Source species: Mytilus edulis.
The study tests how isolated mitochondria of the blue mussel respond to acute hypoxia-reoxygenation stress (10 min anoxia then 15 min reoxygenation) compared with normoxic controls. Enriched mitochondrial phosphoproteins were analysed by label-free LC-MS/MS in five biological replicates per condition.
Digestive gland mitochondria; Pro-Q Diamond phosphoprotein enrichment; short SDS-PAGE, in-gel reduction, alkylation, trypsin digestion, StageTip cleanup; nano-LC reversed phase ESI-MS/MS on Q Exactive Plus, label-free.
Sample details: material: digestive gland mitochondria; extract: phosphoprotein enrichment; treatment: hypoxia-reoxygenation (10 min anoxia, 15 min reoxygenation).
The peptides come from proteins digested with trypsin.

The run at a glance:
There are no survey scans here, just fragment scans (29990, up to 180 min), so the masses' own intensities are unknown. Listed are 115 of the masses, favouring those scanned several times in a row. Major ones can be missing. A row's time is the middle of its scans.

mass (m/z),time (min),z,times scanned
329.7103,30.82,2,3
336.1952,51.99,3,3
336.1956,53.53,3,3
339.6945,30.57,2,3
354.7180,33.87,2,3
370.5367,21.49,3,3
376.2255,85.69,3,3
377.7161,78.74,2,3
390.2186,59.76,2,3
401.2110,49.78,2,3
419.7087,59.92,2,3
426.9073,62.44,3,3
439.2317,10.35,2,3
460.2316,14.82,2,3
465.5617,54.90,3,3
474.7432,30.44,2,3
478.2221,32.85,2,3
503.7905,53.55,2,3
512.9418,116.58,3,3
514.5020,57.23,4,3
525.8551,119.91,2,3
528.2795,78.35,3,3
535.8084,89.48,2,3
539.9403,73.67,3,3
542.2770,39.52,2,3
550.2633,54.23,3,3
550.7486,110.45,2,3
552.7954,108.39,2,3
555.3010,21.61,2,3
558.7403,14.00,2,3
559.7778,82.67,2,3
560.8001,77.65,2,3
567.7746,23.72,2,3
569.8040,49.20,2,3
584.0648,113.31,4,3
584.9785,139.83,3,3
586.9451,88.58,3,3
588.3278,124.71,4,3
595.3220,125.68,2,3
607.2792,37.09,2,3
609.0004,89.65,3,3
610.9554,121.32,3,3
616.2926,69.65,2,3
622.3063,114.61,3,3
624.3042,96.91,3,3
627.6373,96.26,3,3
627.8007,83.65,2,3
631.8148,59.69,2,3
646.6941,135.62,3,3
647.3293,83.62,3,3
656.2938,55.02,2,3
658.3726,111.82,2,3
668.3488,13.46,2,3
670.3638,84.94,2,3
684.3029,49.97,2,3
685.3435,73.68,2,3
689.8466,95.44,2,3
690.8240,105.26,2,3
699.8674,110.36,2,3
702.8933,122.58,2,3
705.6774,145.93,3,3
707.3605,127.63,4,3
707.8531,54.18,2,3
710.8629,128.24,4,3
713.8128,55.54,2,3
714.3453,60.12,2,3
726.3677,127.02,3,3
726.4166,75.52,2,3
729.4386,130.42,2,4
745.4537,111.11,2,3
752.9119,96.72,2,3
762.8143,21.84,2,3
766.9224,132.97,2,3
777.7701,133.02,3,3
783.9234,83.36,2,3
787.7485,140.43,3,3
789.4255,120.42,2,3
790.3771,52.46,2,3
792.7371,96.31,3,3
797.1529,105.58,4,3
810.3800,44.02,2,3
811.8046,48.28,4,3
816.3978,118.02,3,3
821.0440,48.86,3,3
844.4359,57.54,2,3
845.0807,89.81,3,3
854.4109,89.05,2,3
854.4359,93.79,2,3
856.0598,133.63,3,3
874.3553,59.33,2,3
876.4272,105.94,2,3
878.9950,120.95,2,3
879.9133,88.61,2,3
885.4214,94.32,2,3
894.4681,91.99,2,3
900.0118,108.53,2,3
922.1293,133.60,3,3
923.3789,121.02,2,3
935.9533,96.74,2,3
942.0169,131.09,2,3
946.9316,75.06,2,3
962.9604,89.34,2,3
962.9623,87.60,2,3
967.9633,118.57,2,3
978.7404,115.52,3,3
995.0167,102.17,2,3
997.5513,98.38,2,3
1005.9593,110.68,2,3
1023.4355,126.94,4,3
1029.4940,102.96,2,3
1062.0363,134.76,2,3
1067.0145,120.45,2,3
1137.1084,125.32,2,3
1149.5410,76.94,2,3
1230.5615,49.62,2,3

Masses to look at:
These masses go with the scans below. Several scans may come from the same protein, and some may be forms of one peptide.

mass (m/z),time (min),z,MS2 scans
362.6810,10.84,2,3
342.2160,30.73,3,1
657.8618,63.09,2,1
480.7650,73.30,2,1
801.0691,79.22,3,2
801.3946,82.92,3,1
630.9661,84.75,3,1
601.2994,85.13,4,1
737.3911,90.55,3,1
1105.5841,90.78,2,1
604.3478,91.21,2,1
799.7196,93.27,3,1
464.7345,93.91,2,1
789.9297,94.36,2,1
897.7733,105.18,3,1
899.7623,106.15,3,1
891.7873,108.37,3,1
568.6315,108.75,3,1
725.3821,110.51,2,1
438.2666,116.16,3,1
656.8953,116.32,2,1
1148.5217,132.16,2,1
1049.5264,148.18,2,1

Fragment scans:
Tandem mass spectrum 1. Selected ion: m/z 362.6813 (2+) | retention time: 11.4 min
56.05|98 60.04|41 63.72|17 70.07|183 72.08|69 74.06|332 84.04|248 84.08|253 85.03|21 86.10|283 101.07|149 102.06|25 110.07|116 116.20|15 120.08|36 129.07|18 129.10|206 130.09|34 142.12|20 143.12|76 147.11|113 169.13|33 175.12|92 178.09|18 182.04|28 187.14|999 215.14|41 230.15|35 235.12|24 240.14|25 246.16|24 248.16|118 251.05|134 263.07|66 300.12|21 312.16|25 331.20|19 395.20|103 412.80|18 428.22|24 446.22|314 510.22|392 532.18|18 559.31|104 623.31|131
Call: unknown

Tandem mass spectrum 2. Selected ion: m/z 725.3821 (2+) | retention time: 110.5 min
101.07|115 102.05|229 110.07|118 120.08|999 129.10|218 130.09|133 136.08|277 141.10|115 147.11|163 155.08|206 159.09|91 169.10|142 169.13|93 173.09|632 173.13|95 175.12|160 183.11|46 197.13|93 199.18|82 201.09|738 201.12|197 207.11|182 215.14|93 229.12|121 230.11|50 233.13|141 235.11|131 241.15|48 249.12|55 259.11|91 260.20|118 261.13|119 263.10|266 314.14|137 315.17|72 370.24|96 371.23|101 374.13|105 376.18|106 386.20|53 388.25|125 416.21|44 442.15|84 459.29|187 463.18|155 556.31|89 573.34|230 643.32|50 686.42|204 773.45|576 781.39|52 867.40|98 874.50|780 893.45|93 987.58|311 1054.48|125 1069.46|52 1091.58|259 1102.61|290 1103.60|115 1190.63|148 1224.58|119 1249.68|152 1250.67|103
Call: AEFDLTSLNAQLK (0.99)
From: Heavy metal-binding protein HIP (MEDL_16666, A0A8S3R300)
Fragment assignments: {"147.11": "y1", "260.20": "y2", "388.25": "y3", "459.29": "y4", "573.34": "y5", "686.42": "y6", "773.45": "y7", "874.50": "y8", "987.58": "y9", "1102.61": "y10", "1249.68": "y11", "201.09": "b2", "463.18": "b4", "129.10": "y1-H2O", "130.09": "y1-NH3", "370.24": "y3-H2O", "371.23": "y3-NH3", "556.31": "y5-NH3", "173.09": "a2", "173.13": "int SL-CO", "183.11": "int SL-H2O", "197.13": "int LT-H2O", "201.12": "int SL", "215.14": "int LT", "229.12": "int DL", "235.11": "int FD-CO", "263.10": "int FD", "315.17": "int SLN", "376.18": "int FDL", "386.20": "int SLNA", "416.21": "int TSLN", "101.07": "Imm-Q", "102.05": "Imm-E", "120.08": "Imm-F"}

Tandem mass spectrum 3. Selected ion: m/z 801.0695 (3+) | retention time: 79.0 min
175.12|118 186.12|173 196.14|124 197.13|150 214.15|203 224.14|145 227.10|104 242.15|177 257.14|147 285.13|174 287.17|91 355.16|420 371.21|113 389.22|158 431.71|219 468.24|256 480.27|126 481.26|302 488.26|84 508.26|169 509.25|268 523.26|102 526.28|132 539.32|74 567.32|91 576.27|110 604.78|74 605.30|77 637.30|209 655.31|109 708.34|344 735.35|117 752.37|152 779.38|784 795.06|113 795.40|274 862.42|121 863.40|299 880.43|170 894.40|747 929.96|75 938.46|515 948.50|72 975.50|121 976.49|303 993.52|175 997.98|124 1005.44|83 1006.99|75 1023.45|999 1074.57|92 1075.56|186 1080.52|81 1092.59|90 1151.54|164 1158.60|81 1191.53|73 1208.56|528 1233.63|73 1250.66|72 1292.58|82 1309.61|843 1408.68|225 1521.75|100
Call: QLFHPEQLVTGKEDAANNYAR (0.99)
From: a variant or close relative of Tubulin alpha chain (MEDL_28914, A0A8S3S9R3)
Fragment assignments: {"175.12": "y1", "523.26": "y4", "637.30": "y5", "708.34": "y6", "779.38": "y7", "894.40": "y8", "1023.45": "y9", "1151.54": "y10", "576.27": "y10²⁺", "1208.56": "y11", "604.78": "y11²⁺", "1309.61": "y12", "655.31": "y12²⁺", "1408.68": "y13", "1521.75": "y14", "938.46": "y17²⁺", "1006.99": "y18²⁺", "1080.52": "y19²⁺", "242.15": "b2", "389.22": "b3", "526.28": "b4", "752.37": "b6", "880.43": "b7", "993.52": "b8", "1092.59": "b9", "1005.44": "y9-H2O", "1191.53": "y11-NH3", "1292.58": "y12-NH3", "997.98": "y18-H2O²⁺", "224.14": "b2-H2O", "371.21": "b3-H2O", "508.26": "b4-H2O", "509.25": "b4-NH3", "862.42": "b7-H2O", "863.40": "b7-NH3", "431.71": "b7-H2O²⁺", "975.50": "b8-H2O", "976.49": "b8-NH3", "488.26": "b8-H2O²⁺", "1074.57": "b9-H2O", "1075.56": "b9-NH3", "1233.63": "b11-NH3", "214.15": "a2", "795.06": "precursor-H2O³⁺", "795.40": "precursor-NH3³⁺", "186.12": "int GK", "227.10": "int PE", "257.14": "int FH-CO", "285.13": "int FH", "287.17": "int TGK", "355.16": "int PEQ", "468.24": "int PEQL"}

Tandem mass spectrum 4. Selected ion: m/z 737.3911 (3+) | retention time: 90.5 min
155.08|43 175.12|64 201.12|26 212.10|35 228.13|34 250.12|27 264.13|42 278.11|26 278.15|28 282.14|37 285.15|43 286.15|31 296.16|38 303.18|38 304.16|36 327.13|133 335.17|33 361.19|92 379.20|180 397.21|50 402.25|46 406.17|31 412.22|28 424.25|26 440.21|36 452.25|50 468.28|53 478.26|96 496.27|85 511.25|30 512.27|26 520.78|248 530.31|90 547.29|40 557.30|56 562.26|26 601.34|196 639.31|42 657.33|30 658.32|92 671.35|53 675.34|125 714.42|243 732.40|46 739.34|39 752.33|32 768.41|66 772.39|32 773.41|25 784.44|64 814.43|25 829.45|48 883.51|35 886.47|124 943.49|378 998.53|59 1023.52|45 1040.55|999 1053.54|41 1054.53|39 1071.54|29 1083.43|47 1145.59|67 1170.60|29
Call: VGINYQPPTTVPGGDLAQVQR (0.99)
From: a variant or close relative of Tubulin alpha chain (MEDL_28914, A0A8S3S9R3)
Fragment assignments: {"175.12": "y1", "303.18": "y2", "402.25": "y3", "530.31": "y4", "601.34": "y5", "714.42": "y6", "829.45": "y7", "886.47": "y8", "943.49": "y9", "1040.55": "y10", "520.78": "y10²⁺", "768.41": "y15²⁺", "547.29": "b5", "675.34": "b6", "772.39": "b7", "1071.54": "b10", "286.15": "y2-NH3", "1023.52": "y10-NH3", "512.27": "y10-NH3²⁺", "657.33": "b6-H2O", "658.32": "b6-NH3", "1053.54": "b10-H2O", "1054.53": "b10-NH3", "155.08": "int PG", "201.12": "int TV", "212.10": "int PGG", "228.13": "int IN", "250.12": "int NY-CO", "278.11": "int NY", "278.15": "int PPT-H2O", "285.15": "int GIN", "296.16": "int PPT", "327.13": "int PGGD", "397.21": "int PPTT", "406.17": "int NYQ", "440.21": "int PGGDL", "496.27": "int PPTTV", "511.25": "int PGGDLA"}

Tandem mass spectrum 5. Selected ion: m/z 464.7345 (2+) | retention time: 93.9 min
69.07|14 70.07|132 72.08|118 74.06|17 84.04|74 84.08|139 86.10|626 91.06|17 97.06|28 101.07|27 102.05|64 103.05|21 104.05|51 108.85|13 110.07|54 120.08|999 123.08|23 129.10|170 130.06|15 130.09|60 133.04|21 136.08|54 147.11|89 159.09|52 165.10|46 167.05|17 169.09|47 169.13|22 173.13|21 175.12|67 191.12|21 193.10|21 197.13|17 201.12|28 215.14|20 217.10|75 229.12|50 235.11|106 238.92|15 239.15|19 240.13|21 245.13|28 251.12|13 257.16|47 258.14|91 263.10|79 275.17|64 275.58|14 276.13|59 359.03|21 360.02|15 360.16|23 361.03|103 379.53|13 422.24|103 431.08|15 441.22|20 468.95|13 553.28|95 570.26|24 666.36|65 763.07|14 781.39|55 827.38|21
Call: FDLMFQK (0.99)
From: a variant or close relative of Tubulin alpha chain (MEDL_28914, A0A8S3S9R3)
Fragment assignments: {"147.11": "y1", "275.17": "y2", "422.24": "y3", "553.28": "y4", "666.36": "y5", "781.39": "y6", "263.10": "b2", "129.10": "y1-H2O", "130.09": "y1-NH3", "257.16": "y2-H2O", "258.14": "y2-NH3", "235.11": "a2", "201.12": "int DL-CO", "229.12": "int DL", "245.13": "int LM", "276.13": "int FQ", "360.16": "int DLM", "84.04": "Imm-Q-NH3", "84.08": "Imm-K-NH3", "86.10": "Imm-L/I", "101.07": "Imm-Q", "104.05": "Imm-M", "120.08": "Imm-F"}

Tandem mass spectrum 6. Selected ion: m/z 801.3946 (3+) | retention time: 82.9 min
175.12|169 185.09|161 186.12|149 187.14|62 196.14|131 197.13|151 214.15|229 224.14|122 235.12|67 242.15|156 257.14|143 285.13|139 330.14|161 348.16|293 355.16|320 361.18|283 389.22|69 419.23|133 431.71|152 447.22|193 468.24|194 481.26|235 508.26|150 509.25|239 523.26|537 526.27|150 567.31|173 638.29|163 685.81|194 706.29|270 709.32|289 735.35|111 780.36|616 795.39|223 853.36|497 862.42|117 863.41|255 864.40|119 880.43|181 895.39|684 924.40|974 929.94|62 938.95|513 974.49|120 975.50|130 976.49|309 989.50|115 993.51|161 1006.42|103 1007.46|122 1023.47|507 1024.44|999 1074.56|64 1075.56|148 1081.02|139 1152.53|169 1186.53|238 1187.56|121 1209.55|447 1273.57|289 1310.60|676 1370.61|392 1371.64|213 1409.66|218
Relative to scan 3, the neutral mass is about 0.98 Da heavier. Recurring here: scan 3's b2, b3, b4, b7, b8, y1 and y4. Moved by the same mass: that scan's y5 to 638.29, y6 to 709.32, y7 to 780.36, y8 to 895.39, y9 to 1024.44.
Call: QLFHPEQLVTGKEDAAN[+0.9840]NYAR (0.98)
From: a variant or close relative of Tubulin alpha chain (MEDL_28914, A0A8S3S9R3)
Fragment assignments: {"175.12": "y1", "523.26": "y4", "638.29": "y5", "709.32": "y6", "780.36": "y7", "895.39": "y8", "1024.44": "y9", "1152.53": "y10", "1209.55": "y11", "1310.60": "y12", "1409.66": "y13", "938.95": "y17²⁺", "1081.02": "y19²⁺", "242.15": "b2", "389.22": "b3", "526.27": "b4", "880.43": "b7", "993.51": "b8", "1006.42": "y9-H2O", "929.94": "y17-H2O²⁺", "224.14": "b2-H2O", "508.26": "b4-H2O", "509.25": "b4-NH3", "735.35": "b6-NH3", "862.42": "b7-H2O", "863.41": "b7-NH3", "431.71": "b7-H2O²⁺", "975.50": "b8-H2O", "976.49": "b8-NH3", "1074.56": "b9-H2O", "1075.56": "b9-NH3", "214.15": "a2", "795.39": "precursor-H2O³⁺", "186.12": "int GK", "235.12": "int HP", "257.14": "int FH-CO", "285.13": "int FH", "355.16": "int PEQ", "468.24": "int PEQL", "567.31": "int PEQLV"}

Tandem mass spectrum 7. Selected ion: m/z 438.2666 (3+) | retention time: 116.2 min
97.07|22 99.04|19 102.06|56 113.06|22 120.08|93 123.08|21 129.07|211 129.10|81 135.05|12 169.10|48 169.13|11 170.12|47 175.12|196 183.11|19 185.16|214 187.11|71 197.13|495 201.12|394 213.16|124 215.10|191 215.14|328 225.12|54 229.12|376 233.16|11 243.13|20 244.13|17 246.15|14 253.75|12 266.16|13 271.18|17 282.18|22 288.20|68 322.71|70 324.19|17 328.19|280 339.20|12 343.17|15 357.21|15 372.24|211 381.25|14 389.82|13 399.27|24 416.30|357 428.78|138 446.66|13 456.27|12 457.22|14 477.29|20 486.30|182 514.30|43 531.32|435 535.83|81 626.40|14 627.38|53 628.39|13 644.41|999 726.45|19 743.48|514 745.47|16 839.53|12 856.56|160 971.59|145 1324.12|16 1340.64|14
Call: EIVDLVLDKIR (0.99)
From: a variant or close relative of Tubulin alpha chain (MEDL_28914, A0A8S3S9R3)
Fragment assignments: {"175.12": "y1", "288.20": "y2", "416.30": "y3", "531.32": "y4", "266.16": "y4²⁺", "644.41": "y5", "322.71": "y5²⁺", "743.48": "y6", "372.24": "y6²⁺", "856.56": "y7", "428.78": "y7²⁺", "971.59": "y8", "486.30": "y8²⁺", "535.83": "y9²⁺", "243.13": "b2", "457.22": "b4", "271.18": "y2-NH3", "399.27": "y3-NH3", "514.30": "y4-NH3", "626.40": "y5-H2O", "627.38": "y5-NH3", "726.45": "y6-NH3", "839.53": "y7-NH3", "477.29": "y8-H2O²⁺", "225.12": "b2-H2O", "324.19": "b3-H2O", "102.06": "a1", "215.14": "a2", "185.16": "int IV-CO", "187.11": "int VD-CO", "201.12": "int DL-CO", "213.16": "int IV", "215.10": "int VD", "229.12": "int DL", "244.13": "int DK", "328.19": "int IVD", "357.21": "int LDK"}

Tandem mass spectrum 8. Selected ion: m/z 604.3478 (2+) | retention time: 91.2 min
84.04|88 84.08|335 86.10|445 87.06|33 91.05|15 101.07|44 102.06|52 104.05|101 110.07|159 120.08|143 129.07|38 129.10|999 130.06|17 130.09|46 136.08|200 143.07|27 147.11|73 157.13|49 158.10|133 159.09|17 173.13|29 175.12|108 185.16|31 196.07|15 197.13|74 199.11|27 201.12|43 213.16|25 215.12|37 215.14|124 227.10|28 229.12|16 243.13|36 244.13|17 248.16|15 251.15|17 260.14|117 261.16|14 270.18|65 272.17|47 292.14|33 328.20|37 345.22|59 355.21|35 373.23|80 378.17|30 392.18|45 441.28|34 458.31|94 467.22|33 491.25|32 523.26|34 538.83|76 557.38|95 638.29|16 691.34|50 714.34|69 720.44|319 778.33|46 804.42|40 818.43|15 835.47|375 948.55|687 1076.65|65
Call: MKLDYVLGLR (0.99)
From: Small ribosomal subunit protein uS4 (MEDL_34606, A0A8S3SK82)
Fragment assignments: {"175.12": "y1", "345.22": "y3", "458.31": "y4", "557.38": "y5", "720.44": "y6", "835.47": "y7", "948.55": "y8", "1076.65": "y9", "538.83": "y9²⁺", "260.14": "b2", "373.23": "b3", "328.20": "y3-NH3", "441.28": "y4-NH3", "818.43": "y7-NH3", "355.21": "b3-H2O", "185.16": "int VL-CO", "201.12": "int LD-CO", "213.16": "int VL", "229.12": "int LD", "270.18": "int VLG", "378.17": "int DYV", "392.18": "int LDY", "491.25": "int LDYV", "84.08": "Imm-K-NH3", "86.10": "Imm-L/I", "104.05": "Imm-M", "136.08": "Imm-Y"}

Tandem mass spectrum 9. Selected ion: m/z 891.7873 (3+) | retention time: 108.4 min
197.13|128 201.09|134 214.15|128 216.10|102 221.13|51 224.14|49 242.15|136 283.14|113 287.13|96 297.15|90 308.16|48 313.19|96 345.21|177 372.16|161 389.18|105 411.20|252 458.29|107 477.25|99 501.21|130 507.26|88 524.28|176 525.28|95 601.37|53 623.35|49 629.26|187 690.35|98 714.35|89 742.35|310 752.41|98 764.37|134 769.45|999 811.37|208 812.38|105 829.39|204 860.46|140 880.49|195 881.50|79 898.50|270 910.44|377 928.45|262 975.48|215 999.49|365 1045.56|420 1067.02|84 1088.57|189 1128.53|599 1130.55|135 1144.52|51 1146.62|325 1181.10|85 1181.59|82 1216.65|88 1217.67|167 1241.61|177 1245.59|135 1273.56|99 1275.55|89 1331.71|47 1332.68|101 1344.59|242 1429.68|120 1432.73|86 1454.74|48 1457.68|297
Call: AYHEQLSVAEITNATFEPANQLVK (0.99)
From: a variant or close relative of Tubulin alpha chain (MEDL_28914, A0A8S3S9R3)
Fragment assignments: {"601.37": "y5", "769.45": "y7", "898.50": "y8", "1045.56": "y9", "1146.62": "y10", "1331.71": "y12", "1432.73": "y13", "372.16": "b3", "501.21": "b4", "629.26": "b5", "742.35": "b6", "829.39": "b7", "928.45": "b8", "999.49": "b9", "1128.53": "b10", "1241.61": "b11", "764.37": "b14²⁺", "880.49": "y8-H2O", "811.37": "b7-H2O", "910.44": "b8-H2O", "201.09": "int AE", "214.15": "int QL-CO", "216.10": "int TN", "242.15": "int QL", "283.14": "int PAN", "287.13": "int TNA", "411.20": "int PANQ", "524.28": "int PANQL", "623.35": "int PANQLV"}

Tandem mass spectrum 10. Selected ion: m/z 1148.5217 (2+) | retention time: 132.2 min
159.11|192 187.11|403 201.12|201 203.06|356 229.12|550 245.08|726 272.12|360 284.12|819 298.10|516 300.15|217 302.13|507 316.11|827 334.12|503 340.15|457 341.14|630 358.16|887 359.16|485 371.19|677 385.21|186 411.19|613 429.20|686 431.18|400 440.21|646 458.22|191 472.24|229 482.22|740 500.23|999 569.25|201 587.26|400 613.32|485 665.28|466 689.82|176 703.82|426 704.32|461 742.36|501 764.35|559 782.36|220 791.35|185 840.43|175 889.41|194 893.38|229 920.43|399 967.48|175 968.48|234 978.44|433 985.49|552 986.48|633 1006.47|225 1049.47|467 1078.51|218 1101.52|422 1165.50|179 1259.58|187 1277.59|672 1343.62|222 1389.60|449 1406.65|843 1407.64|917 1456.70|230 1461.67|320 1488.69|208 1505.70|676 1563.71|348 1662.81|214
Call: EDLAALEKDYEEVGVDSVEGE (0.99)
From: Tubulin alpha chain (MEDL_28914, A0A8S3S9R3)
Fragment assignments: {"334.12": "y3", "791.35": "y8", "245.08": "b2", "358.16": "b3", "429.20": "b4", "500.23": "b5", "613.32": "b6", "742.36": "b7", "985.49": "b9", "1277.59": "b11", "1406.65": "b12", "703.82": "b12²⁺", "1505.70": "b13", "316.11": "y3-H2O", "340.15": "b3-H2O", "411.19": "b4-H2O", "482.22": "b5-H2O", "967.48": "b9-H2O", "1259.58": "b11-H2O", "1389.60": "b12-NH3", "1488.69": "b13-NH3", "472.24": "a5", "159.11": "int SV-CO", "187.11": "int SV", "201.12": "int DL-CO", "203.06": "int DS", "229.12": "int DL", "272.12": "int GVD", "284.12": "int VDS-H2O", "300.15": "int DLA", "302.13": "int VDS", "359.16": "int GVDS", "371.19": "int DLAA", "385.21": "int AALE", "431.18": "int DSVE", "704.32": "b12²⁺+i", "986.48": "b9+i"}

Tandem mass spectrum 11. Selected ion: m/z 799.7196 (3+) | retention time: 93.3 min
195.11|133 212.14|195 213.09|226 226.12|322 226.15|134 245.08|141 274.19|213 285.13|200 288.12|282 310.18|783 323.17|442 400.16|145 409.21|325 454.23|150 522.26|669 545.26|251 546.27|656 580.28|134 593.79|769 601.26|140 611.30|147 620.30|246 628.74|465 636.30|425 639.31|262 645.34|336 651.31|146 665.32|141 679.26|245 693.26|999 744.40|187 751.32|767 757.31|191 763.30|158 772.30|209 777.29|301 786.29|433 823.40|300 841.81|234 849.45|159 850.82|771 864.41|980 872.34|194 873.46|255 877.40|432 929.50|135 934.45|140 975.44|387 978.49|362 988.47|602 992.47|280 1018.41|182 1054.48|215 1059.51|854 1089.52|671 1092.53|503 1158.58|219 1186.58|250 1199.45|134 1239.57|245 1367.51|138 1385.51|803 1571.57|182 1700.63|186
Call: SAELTHPIENM[+15.9949]VADEVVHFDK (0.99)
From: Heavy metal-binding protein HIP (MEDL_16666, A0A8S3R300)
Fragment assignments: {"409.21": "y3", "546.27": "y4", "645.34": "y5", "323.17": "y5²⁺", "744.40": "y6", "873.46": "y7", "988.47": "y8", "1059.51": "y9", "1158.58": "y10", "288.12": "b3", "639.31": "b6", "849.45": "b8", "978.49": "b9", "1092.53": "b10", "1239.57": "b11", "620.30": "b11²⁺", "400.16": "int HFD", "454.23": "int PIEN", "601.26": "int PIENM[+15.9949]"}

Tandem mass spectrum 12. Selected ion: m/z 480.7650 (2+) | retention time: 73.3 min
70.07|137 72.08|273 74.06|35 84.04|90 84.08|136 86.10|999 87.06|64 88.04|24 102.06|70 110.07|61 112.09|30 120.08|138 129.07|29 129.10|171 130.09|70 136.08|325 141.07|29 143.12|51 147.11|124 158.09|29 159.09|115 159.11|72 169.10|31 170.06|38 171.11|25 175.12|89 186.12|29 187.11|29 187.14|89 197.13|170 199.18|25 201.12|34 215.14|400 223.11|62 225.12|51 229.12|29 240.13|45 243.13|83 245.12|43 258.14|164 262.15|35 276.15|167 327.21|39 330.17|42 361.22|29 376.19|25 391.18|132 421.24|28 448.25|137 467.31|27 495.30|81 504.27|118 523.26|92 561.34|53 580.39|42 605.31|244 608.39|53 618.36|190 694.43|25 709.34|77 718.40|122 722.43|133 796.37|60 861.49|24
Call: ELLTLDEK (0.99)
From: Small ribosomal subunit protein uS4 (MEDL_34606, A0A8S3SK82)
Fragment assignments: {"147.11": "y1", "276.15": "y2", "391.18": "y3", "504.27": "y4", "605.31": "y5", "718.40": "y6", "243.13": "b2", "129.10": "y1-H2O", "130.09": "y1-NH3", "258.14": "y2-H2O", "225.12": "b2-H2O", "102.06": "a1", "215.14": "a2", "201.12": "int LD-CO", "229.12": "int LD", "330.17": "int TLD", "74.06": "Imm-T", "84.04": "Imm-E-H2O", "84.08": "Imm-K-NH3", "86.10": "Imm-L/I", "88.04": "Imm-D"}

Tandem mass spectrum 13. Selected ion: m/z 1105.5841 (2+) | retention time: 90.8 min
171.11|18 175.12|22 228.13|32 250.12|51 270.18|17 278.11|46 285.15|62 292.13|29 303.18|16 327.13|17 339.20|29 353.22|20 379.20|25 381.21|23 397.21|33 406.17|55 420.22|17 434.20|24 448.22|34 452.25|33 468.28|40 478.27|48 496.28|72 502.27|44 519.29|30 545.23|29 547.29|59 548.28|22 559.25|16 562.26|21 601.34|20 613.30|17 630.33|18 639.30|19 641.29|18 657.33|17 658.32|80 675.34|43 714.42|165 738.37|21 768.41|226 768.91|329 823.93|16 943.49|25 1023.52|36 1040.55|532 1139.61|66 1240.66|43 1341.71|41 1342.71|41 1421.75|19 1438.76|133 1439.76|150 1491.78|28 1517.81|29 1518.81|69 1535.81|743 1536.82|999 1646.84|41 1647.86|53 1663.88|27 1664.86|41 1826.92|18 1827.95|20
Same neutral mass as scan 4, in a different charge state and at about the same time. The peaks in common include scan 4's b6, y1, y2, y5, y6, y9, y10 and y15²⁺.
Call: VGINYQPPTTVPGGDLAQVQR (0.99)
From: a variant or close relative of Tubulin alpha chain (MEDL_28914, A0A8S3S9R3)
Fragment assignments: {"175.12": "y1", "303.18": "y2", "601.34": "y5", "714.42": "y6", "943.49": "y9", "1040.55": "y10", "1139.61": "y11", "1240.66": "y12", "1341.71": "y13", "1438.76": "y14", "1535.81": "y15", "768.41": "y15²⁺", "1663.88": "y16", "1826.92": "y17", "270.18": "b3", "547.29": "b5", "675.34": "b6", "1023.52": "y10-NH3", "1517.81": "y15-H2O", "1646.84": "y16-NH3", "823.93": "y16-NH3²⁺", "657.33": "b6-H2O", "658.32": "b6-NH3", "519.29": "a5", "171.11": "int GI", "228.13": "int IN", "250.12": "int NY-CO", "278.11": "int NY", "285.15": "int GIN", "292.13": "int YQ", "327.13": "int PGGD", "397.21": "int PPTT", "406.17": "int NYQ", "448.22": "int GINY", "496.28": "int PPTTV", "768.91": "y15²⁺+i", "1342.71": "y13+i", "1439.76": "y14+i", "1536.82": "y15+i", "1647.86": "y16-NH3+i"}

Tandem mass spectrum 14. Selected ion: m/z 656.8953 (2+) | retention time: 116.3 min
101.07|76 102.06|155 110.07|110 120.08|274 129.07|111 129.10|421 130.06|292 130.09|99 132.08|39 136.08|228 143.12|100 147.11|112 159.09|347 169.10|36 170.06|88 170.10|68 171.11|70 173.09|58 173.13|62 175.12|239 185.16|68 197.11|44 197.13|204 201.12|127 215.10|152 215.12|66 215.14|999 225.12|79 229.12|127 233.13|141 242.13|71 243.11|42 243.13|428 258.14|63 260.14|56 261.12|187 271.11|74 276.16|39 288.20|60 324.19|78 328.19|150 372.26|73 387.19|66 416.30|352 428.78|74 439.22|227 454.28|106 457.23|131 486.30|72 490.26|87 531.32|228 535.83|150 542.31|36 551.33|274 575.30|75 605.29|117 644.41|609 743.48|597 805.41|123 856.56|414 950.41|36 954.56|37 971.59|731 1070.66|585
The same neutral mass as scan 7, at another charge and at about the same time. The peaks in common include scan 7's y4, y5, y6, y7, y7²⁺, y8, y8²⁺ and y9²⁺.
Call: EIVDLVLDKIR (0.99)
From: a variant or close relative of Tubulin alpha chain (MEDL_28914, A0A8S3S9R3)
Fragment assignments: {"175.12": "y1", "288.20": "y2", "416.30": "y3", "531.32": "y4", "644.41": "y5", "743.48": "y6", "856.56": "y7", "428.78": "y7²⁺", "971.59": "y8", "486.30": "y8²⁺", "1070.66": "y9", "535.83": "y9²⁺", "243.13": "b2", "457.23": "b4", "954.56": "y8-NH3", "225.12": "b2-H2O", "324.19": "b3-H2O", "439.22": "b4-H2O", "102.06": "a1", "215.14": "a2", "201.12": "int DL-CO", "215.10": "int VD", "229.12": "int DL", "328.19": "int IVD"}

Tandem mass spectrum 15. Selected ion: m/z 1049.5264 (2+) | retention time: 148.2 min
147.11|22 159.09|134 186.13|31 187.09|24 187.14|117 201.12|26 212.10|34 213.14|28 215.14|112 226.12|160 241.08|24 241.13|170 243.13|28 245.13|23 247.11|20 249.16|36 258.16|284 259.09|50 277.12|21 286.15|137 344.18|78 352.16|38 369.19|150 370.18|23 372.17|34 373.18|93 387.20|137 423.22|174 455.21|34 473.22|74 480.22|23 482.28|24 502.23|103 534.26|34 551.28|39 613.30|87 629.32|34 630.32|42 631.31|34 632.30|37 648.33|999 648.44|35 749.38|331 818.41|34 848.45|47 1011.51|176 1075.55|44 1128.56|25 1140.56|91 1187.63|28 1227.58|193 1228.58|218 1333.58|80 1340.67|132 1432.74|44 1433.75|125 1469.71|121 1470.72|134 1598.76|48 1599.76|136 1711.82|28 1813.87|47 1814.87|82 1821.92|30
Call: WVTLEELSEYVTPQFEK (0.99)
From: Large ribosomal subunit protein mL46 (MEDL_8385, A0A8S3QBV8)
Fragment assignments: {"147.11": "y1", "423.22": "y3", "551.28": "y4", "648.33": "y5", "749.38": "y6", "848.45": "y7", "1011.51": "y8", "1140.56": "y9", "1227.58": "y10", "1340.67": "y11", "1469.71": "y12", "1598.76": "y13", "1711.82": "y14", "286.15": "b2", "387.20": "b3", "629.32": "b5", "534.26": "y4-NH3", "630.32": "y5-H2O", "631.31": "y5-NH3", "369.19": "b3-H2O", "482.28": "b4-H2O", "258.16": "a2", "187.14": "int TL-CO", "201.12": "int VT", "215.14": "int TL", "226.12": "int PQ", "241.08": "int EE-H2O", "243.13": "int LE", "259.09": "int EE", "277.12": "int FE", "344.18": "int TLE", "372.17": "int LEE", "373.18": "int PQF", "473.22": "int TLEE", "502.23": "int PQFE", "159.09": "Imm-W", "1228.58": "y10+i", "1470.72": "y12+i"}

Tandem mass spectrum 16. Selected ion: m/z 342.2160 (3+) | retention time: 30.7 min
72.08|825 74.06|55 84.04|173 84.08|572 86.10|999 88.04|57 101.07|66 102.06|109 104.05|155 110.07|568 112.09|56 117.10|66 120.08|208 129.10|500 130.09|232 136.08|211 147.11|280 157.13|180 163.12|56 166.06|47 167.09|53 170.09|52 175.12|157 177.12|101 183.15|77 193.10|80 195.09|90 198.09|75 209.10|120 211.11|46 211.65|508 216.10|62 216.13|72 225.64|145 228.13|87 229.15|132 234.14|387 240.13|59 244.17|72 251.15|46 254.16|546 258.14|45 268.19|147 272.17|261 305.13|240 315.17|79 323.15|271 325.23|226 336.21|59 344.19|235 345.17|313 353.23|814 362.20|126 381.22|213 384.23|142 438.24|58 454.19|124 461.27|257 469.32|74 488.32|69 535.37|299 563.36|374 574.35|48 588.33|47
Call: PRVPLVQSK at M+1 (0.99)
From: Small ribosomal subunit protein uS4 (MEDL_34606, A0A8S3SK82)
Fragment assignments: {"147.11": "y1", "74.06": "y1²⁺", "234.14": "y2", "362.20": "y3", "461.27": "y4", "574.35": "y5", "336.21": "y6²⁺", "254.16": "b2", "353.23": "b3", "177.12": "b3²⁺", "225.64": "b4²⁺", "563.36": "b5", "129.10": "y1-H2O", "130.09": "y1-NH3", "216.13": "y2-H2O", "344.19": "y3-H2O", "345.17": "y3-NH3", "325.23": "a3", "535.37": "a5", "198.09": "int QS-H2O", "216.10": "int QS", "228.13": "int VQ", "72.08": "Imm-V", "84.04": "Imm-Q-NH3", "84.08": "Imm-K-NH3", "86.10": "Imm-L/I", "101.07": "Imm-Q", "112.09": "Imm-R-NH3"}

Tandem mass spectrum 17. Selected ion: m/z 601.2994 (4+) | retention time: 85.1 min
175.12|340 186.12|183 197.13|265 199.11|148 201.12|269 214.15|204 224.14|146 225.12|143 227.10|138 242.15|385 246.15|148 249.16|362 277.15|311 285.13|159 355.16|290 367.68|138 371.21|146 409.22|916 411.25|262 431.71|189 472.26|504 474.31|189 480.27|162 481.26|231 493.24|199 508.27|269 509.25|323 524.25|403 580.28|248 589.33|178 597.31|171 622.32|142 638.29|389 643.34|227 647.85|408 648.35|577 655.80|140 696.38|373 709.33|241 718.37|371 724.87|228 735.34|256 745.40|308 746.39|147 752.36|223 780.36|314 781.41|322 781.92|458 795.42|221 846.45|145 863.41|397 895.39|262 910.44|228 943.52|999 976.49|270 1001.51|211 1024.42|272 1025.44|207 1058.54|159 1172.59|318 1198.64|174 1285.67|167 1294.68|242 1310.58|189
The same neutral mass as scan 6, in a different charge state, but 2 min later. A modification may sit on another residue here, which would move the fragments between the two sites. The peaks in common include scan 6's b2, y1, y5, y6, y7, y8, y9 and y12.
Call: QLFHPEQLVTGKEDAANN[+0.9840]YAR (0.98)
From: a variant or close relative of Tubulin alpha chain (MEDL_28914, A0A8S3S9R3)
Fragment assignments: {"175.12": "y1", "246.15": "y2", "409.22": "y3", "524.25": "y4", "638.29": "y5", "709.33": "y6", "355.16": "y6²⁺", "780.36": "y7", "895.39": "y8", "1024.42": "y9", "1310.58": "y12", "655.80": "y12²⁺", "242.15": "b2", "752.36": "b6", "224.14": "b2-H2O", "225.12": "b2-NH3", "371.21": "b3-H2O", "508.27": "b4-H2O", "509.25": "b4-NH3", "735.34": "b6-NH3", "367.68": "b6-H2O²⁺", "863.41": "b7-NH3", "431.71": "b7-H2O²⁺", "976.49": "b8-NH3", "745.40": "b13-H2O²⁺", "214.15": "a2", "186.12": "int GK", "199.11": "int PE-CO", "201.12": "int VT", "227.10": "int PE", "285.13": "int FH"}

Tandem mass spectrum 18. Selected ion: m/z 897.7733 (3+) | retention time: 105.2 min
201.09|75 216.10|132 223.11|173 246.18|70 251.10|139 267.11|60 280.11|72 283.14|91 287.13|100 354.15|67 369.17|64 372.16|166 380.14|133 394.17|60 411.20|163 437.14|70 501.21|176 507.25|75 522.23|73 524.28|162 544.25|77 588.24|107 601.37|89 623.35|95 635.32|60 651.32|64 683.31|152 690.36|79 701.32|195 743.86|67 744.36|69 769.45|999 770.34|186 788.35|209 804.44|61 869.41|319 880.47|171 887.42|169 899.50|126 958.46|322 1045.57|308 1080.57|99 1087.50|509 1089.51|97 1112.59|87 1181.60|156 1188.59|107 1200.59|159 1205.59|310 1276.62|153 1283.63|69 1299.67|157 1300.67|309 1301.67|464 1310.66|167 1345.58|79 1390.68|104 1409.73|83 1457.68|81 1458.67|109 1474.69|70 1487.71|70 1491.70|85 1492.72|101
Call: AYHESLSVAEITNAC[+57.0215]FEPANQLVK (0.99)
From: a variant or close relative of Tubulin alpha chain (MEDL_28914, A0A8S3S9R3)
Fragment assignments: {"246.18": "y2", "601.37": "y5", "769.45": "y7", "1045.57": "y9", "1205.59": "y10", "1276.62": "y11", "1390.68": "y12", "372.16": "b3", "501.21": "b4", "588.24": "b5", "701.32": "b6", "788.35": "b7", "887.42": "b8", "958.46": "b9", "1087.50": "b10", "544.25": "b10²⁺", "1200.59": "b11", "651.32": "b12²⁺", "743.86": "b14²⁺", "1188.59": "y10-NH3", "1474.69": "y13-NH3", "354.15": "b3-H2O", "683.31": "b6-H2O", "770.34": "b7-H2O", "869.41": "b8-H2O", "1283.63": "b12-H2O", "201.09": "int AE", "216.10": "int TN", "267.11": "int HE", "283.14": "int PAN", "287.13": "int TNA", "411.20": "int PANQ", "437.14": "int C[+57.0215]FE", "524.28": "int PANQL", "623.35": "int PANQLV", "744.36": "b14²⁺+i"}

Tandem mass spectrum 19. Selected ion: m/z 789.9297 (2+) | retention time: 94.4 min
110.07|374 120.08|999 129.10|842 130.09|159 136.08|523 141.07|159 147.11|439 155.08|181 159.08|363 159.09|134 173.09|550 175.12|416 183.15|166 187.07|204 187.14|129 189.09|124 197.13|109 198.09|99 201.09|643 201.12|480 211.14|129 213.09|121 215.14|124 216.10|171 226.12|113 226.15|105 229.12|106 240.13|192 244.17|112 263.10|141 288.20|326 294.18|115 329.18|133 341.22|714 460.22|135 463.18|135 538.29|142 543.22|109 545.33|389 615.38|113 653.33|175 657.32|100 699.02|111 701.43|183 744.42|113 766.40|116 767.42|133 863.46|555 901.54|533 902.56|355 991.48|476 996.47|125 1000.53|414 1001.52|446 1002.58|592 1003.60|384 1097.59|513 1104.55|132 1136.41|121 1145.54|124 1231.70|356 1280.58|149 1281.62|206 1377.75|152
Call: AEFDLTSLNAQLKK at M+1 (0.99)
From: Heavy metal-binding protein HIP (MEDL_16666, A0A8S3R300)
Fragment assignments: {"147.11": "y1", "701.43": "y6", "901.54": "y8", "1002.58": "y9", "1377.75": "y12", "201.09": "b2", "463.18": "b4", "991.48": "b9", "129.10": "y1-H2O", "130.09": "y1-NH3", "173.09": "a2", "120.08": "Imm-F"}

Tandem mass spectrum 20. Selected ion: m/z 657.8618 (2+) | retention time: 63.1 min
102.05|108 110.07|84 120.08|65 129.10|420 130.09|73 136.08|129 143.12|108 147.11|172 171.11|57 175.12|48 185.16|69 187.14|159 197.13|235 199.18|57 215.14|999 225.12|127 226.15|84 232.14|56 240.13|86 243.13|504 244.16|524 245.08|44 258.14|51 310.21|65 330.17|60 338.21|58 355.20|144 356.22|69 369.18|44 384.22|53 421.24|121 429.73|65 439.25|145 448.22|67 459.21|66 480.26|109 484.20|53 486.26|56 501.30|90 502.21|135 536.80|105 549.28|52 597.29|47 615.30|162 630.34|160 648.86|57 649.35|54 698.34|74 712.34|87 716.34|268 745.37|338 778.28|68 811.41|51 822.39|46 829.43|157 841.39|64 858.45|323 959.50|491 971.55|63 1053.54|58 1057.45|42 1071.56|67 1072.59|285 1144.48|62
Compared with scan 12, the neutral mass is about 354.19 Da heavier. The peaks in common include that scan's b2 and y1. Shifted by that mass: scan 12's y2 to 630.34 (y5 here), y3 to 745.37 (y6 here), y4 to 858.45 (y7 here), y5 to 959.50 (y8 here), y6 to 1072.59 (y9 here).
Call: ELLTLDEKEPK (0.99)
From: Small ribosomal subunit protein uS4 (MEDL_34606, A0A8S3SK82)
Fragment assignments: {"147.11": "y1", "244.16": "y2", "501.30": "y4", "630.34": "y5", "745.37": "y6", "858.45": "y7", "429.73": "y7²⁺", "959.50": "y8", "480.26": "y8²⁺", "1072.59": "y9", "536.80": "y9²⁺", "243.13": "b2", "356.22": "b3", "1071.56": "b9", "129.10": "y1-H2O", "130.09": "y1-NH3", "226.15": "y2-H2O", "355.20": "y3-H2O", "225.12": "b2-H2O", "338.21": "b3-H2O", "439.25": "b4-H2O", "1053.54": "b9-H2O", "102.05": "a1", "215.14": "a2", "648.86": "precursor-H2O²⁺", "649.35": "precursor-NH3²⁺", "240.13": "int EK-H2O", "245.08": "int DE", "258.14": "int EK", "330.17": "int TLD", "459.21": "int TLDE", "486.26": "int LDEK", "502.21": "int DEKE"}

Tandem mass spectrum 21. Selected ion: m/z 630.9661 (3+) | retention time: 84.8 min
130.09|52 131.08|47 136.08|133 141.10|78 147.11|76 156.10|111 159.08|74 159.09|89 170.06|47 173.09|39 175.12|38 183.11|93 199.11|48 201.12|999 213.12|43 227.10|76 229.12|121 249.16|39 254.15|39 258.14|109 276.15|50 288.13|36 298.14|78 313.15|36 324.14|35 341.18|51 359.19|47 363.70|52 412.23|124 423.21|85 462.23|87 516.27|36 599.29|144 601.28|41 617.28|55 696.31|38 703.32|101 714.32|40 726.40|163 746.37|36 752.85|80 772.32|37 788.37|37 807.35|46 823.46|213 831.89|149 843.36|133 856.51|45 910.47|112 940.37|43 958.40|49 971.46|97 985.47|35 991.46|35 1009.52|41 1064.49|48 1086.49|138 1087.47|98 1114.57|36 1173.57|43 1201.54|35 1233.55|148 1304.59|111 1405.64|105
Call: DISAVTAFDKEDHWEK (0.99)
From: Large ribosomal subunit protein mL46 (MEDL_8385, A0A8S3QBV8)
Fragment assignments: {"147.11": "y1", "276.15": "y2", "462.23": "y3", "599.29": "y4", "714.32": "y5", "843.36": "y6", "971.46": "y7", "1086.49": "y8", "1233.55": "y9", "617.28": "y9²⁺", "1304.59": "y10", "1405.64": "y11", "703.32": "y11²⁺", "752.85": "y12²⁺", "788.37": "y13²⁺", "831.89": "y14²⁺", "229.12": "b2", "130.09": "y1-NH3", "258.14": "y2-H2O", "696.31": "y5-H2O", "298.14": "b3-H2O", "201.12": "a2", "131.08": "int SA-CO", "159.08": "int SA", "173.09": "int TA", "324.14": "int HW", "359.19": "int SAVT", "159.09": "Imm-W"}

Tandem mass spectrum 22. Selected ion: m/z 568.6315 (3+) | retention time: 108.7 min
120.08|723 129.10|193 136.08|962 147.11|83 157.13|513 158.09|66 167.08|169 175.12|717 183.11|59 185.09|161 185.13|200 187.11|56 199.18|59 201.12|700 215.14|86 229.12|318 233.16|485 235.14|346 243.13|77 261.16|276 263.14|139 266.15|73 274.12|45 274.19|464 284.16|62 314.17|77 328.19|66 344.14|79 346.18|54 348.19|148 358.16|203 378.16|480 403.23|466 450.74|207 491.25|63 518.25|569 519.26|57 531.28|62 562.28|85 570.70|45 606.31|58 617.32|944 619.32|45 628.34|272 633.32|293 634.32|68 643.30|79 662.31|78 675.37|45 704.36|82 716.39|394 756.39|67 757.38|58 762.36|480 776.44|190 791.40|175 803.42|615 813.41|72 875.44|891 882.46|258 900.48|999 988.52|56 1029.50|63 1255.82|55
Call: AIYVDLEPSVVDEVR (0.99)
From: a variant or close relative of Tubulin alpha chain (MEDL_28914, A0A8S3S9R3)
Fragment assignments: {"175.12": "y1", "274.19": "y2", "403.23": "y3", "617.32": "y5", "716.39": "y6", "803.42": "y7", "900.48": "y8", "450.74": "y8²⁺", "185.13": "b2", "348.19": "b3", "562.28": "b5", "675.37": "b6", "158.09": "y1-NH3", "882.46": "y8-H2O", "157.13": "a2", "167.08": "int PS-H2O", "185.09": "int PS", "187.11": "int SV", "201.12": "int DL-CO", "215.14": "int LE-CO", "229.12": "int DL", "235.14": "int YV-CO", "243.13": "int LE", "263.14": "int YV", "266.15": "int PSV-H2O", "284.16": "int PSV", "314.17": "int VVD", "328.19": "int VDL", "344.14": "int VDE", "358.16": "int DLE", "378.16": "int YVD", "491.25": "int IYVD", "136.08": "Imm-Y"}

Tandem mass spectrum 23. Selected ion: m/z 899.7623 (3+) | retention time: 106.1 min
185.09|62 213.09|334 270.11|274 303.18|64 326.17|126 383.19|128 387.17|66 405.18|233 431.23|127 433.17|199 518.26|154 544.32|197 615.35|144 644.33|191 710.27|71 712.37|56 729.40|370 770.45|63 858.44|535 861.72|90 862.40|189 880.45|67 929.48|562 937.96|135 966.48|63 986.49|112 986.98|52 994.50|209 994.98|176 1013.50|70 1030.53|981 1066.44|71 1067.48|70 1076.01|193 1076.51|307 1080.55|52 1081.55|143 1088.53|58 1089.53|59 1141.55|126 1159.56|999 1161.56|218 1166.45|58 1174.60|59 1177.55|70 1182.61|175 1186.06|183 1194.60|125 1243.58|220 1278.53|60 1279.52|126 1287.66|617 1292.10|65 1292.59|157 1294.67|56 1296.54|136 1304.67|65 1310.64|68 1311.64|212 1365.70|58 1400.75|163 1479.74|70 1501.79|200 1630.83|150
Call: LPDGYYNNEETLKETAENALQQR at M+1 (0.95)
From: Large ribosomal subunit protein mL46 (MEDL_8385, A0A8S3QBV8)
Fragment assignments: {"303.18": "y2", "431.23": "y3", "544.32": "y4", "615.35": "y5", "729.40": "y6", "858.44": "y7", "929.48": "y8", "1030.53": "y9", "1159.56": "y10", "1287.66": "y11", "644.33": "y11²⁺", "1400.75": "y12", "1501.79": "y13", "1630.83": "y14", "1076.01": "y18²⁺", "1186.06": "y20²⁺", "1243.58": "y21²⁺", "1292.10": "y22²⁺", "326.17": "b3", "383.19": "b4", "1066.44": "b9", "1296.54": "b11", "712.37": "y6-NH3", "1013.50": "y9-NH3", "1141.55": "y10-H2O", "1177.55": "y20-NH3²⁺", "1278.53": "b11-H2O", "185.09": "int PD-CO", "213.09": "int PD", "270.11": "int PDG", "433.17": "int PDGY", "710.27": "int PDGYYN", "1076.51": "y18²⁺+i", "1279.52": "b11-H2O+i", "1292.59": "y22²⁺+i"}

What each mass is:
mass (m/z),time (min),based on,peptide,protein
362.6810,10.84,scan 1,not assigned,-
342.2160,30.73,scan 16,PRVPLVQSK at M+1,Small ribosomal subunit protein uS4 (A0A8S3SK82)
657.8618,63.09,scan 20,ELLTLDEKEPK,Small ribosomal subunit protein uS4 (A0A8S3SK82)
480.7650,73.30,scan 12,ELLTLDEK,Small ribosomal subunit protein uS4 (A0A8S3SK82)
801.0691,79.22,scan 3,QLFHPEQLVTGKEDAANNYAR,a variant or close relative of Tubulin alpha chain (A0A8S3S9R3)
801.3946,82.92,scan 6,QLFHPEQLVTGKEDAAN[+0.9840]NYAR,a variant or close relative of Tubulin alpha chain (A0A8S3S9R3)
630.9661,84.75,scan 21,DISAVTAFDKEDHWEK,Large ribosomal subunit protein mL46 (A0A8S3QBV8)
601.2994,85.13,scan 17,QLFHPEQLVTGKEDAANN[+0.9840]YAR,a variant or close relative of Tubulin alpha chain (A0A8S3S9R3)
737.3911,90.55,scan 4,VGINYQPPTTVPGGDLAQVQR,a variant or close relative of Tubulin alpha chain (A0A8S3S9R3)
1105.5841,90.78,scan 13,VGINYQPPTTVPGGDLAQVQR,a variant or close relative of Tubulin alpha chain (A0A8S3S9R3)
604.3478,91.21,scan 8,MKLDYVLGLR,Small ribosomal subunit protein uS4 (A0A8S3SK82)
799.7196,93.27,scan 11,SAELTHPIENM[+15.9949]VADEVVHFDK,Heavy metal-binding protein HIP (A0A8S3R300)
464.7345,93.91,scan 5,FDLMFQK,a variant or close relative of Tubulin alpha chain (A0A8S3S9R3)
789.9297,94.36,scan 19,AEFDLTSLNAQLKK at M+1,Heavy metal-binding protein HIP (A0A8S3R300)
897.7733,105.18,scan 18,AYHESLSVAEITNAC[+57.0215]FEPANQLVK,a variant or close relative of Tubulin alpha chain (A0A8S3S9R3)
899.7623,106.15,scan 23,LPDGYYNNEETLKETAENALQQR at M+1,Large ribosomal subunit protein mL46 (A0A8S3QBV8)
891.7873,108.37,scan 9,AYHEQLSVAEITNATFEPANQLVK,a variant or close relative of Tubulin alpha chain (A0A8S3S9R3)
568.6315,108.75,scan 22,AIYVDLEPSVVDEVR,a variant or close relative of Tubulin alpha chain (A0A8S3S9R3)
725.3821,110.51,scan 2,AEFDLTSLNAQLK,Heavy metal-binding protein HIP (A0A8S3R300)
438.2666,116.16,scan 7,EIVDLVLDKIR,a variant or close relative of Tubulin alpha chain (A0A8S3S9R3)
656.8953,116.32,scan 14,EIVDLVLDKIR,a variant or close relative of Tubulin alpha chain (A0A8S3S9R3)
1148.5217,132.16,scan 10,EDLAALEKDYEEVGVDSVEGE,Tubulin alpha chain (A0A8S3S9R3)
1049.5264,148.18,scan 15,WVTLEELSEYVTPQFEK,Large ribosomal subunit protein mL46 (A0A8S3QBV8)

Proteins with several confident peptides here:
- Scans 2, 11 and 19: 3 peptides of Heavy metal-binding protein HIP (MEDL_16666, A0A8S3R300). These scans cover residues 48-61 and 106-126 of its 485 residues.
- Scans 3, 4, 5, 6, 7, 9, 10, 13, 14, 17, 18 and 22: 8 peptides of Tubulin alpha chain (MEDL_28914, A0A8S3S9R3) or of its close relatives.
- Scans 8, 12, 16 and 20: 4 peptides of Small ribosomal subunit protein uS4 (MEDL_34606, A0A8S3SK82). These scans cover residues 2-10, 58-68 and 91-100 of its 190 residues.
- Scans 15, 21 and 23: 3 peptides of Large ribosomal subunit protein mL46 (MEDL_8385, A0A8S3QBV8). These scans cover residues 107-122, 169-191 and 252-268 of its 277 residues.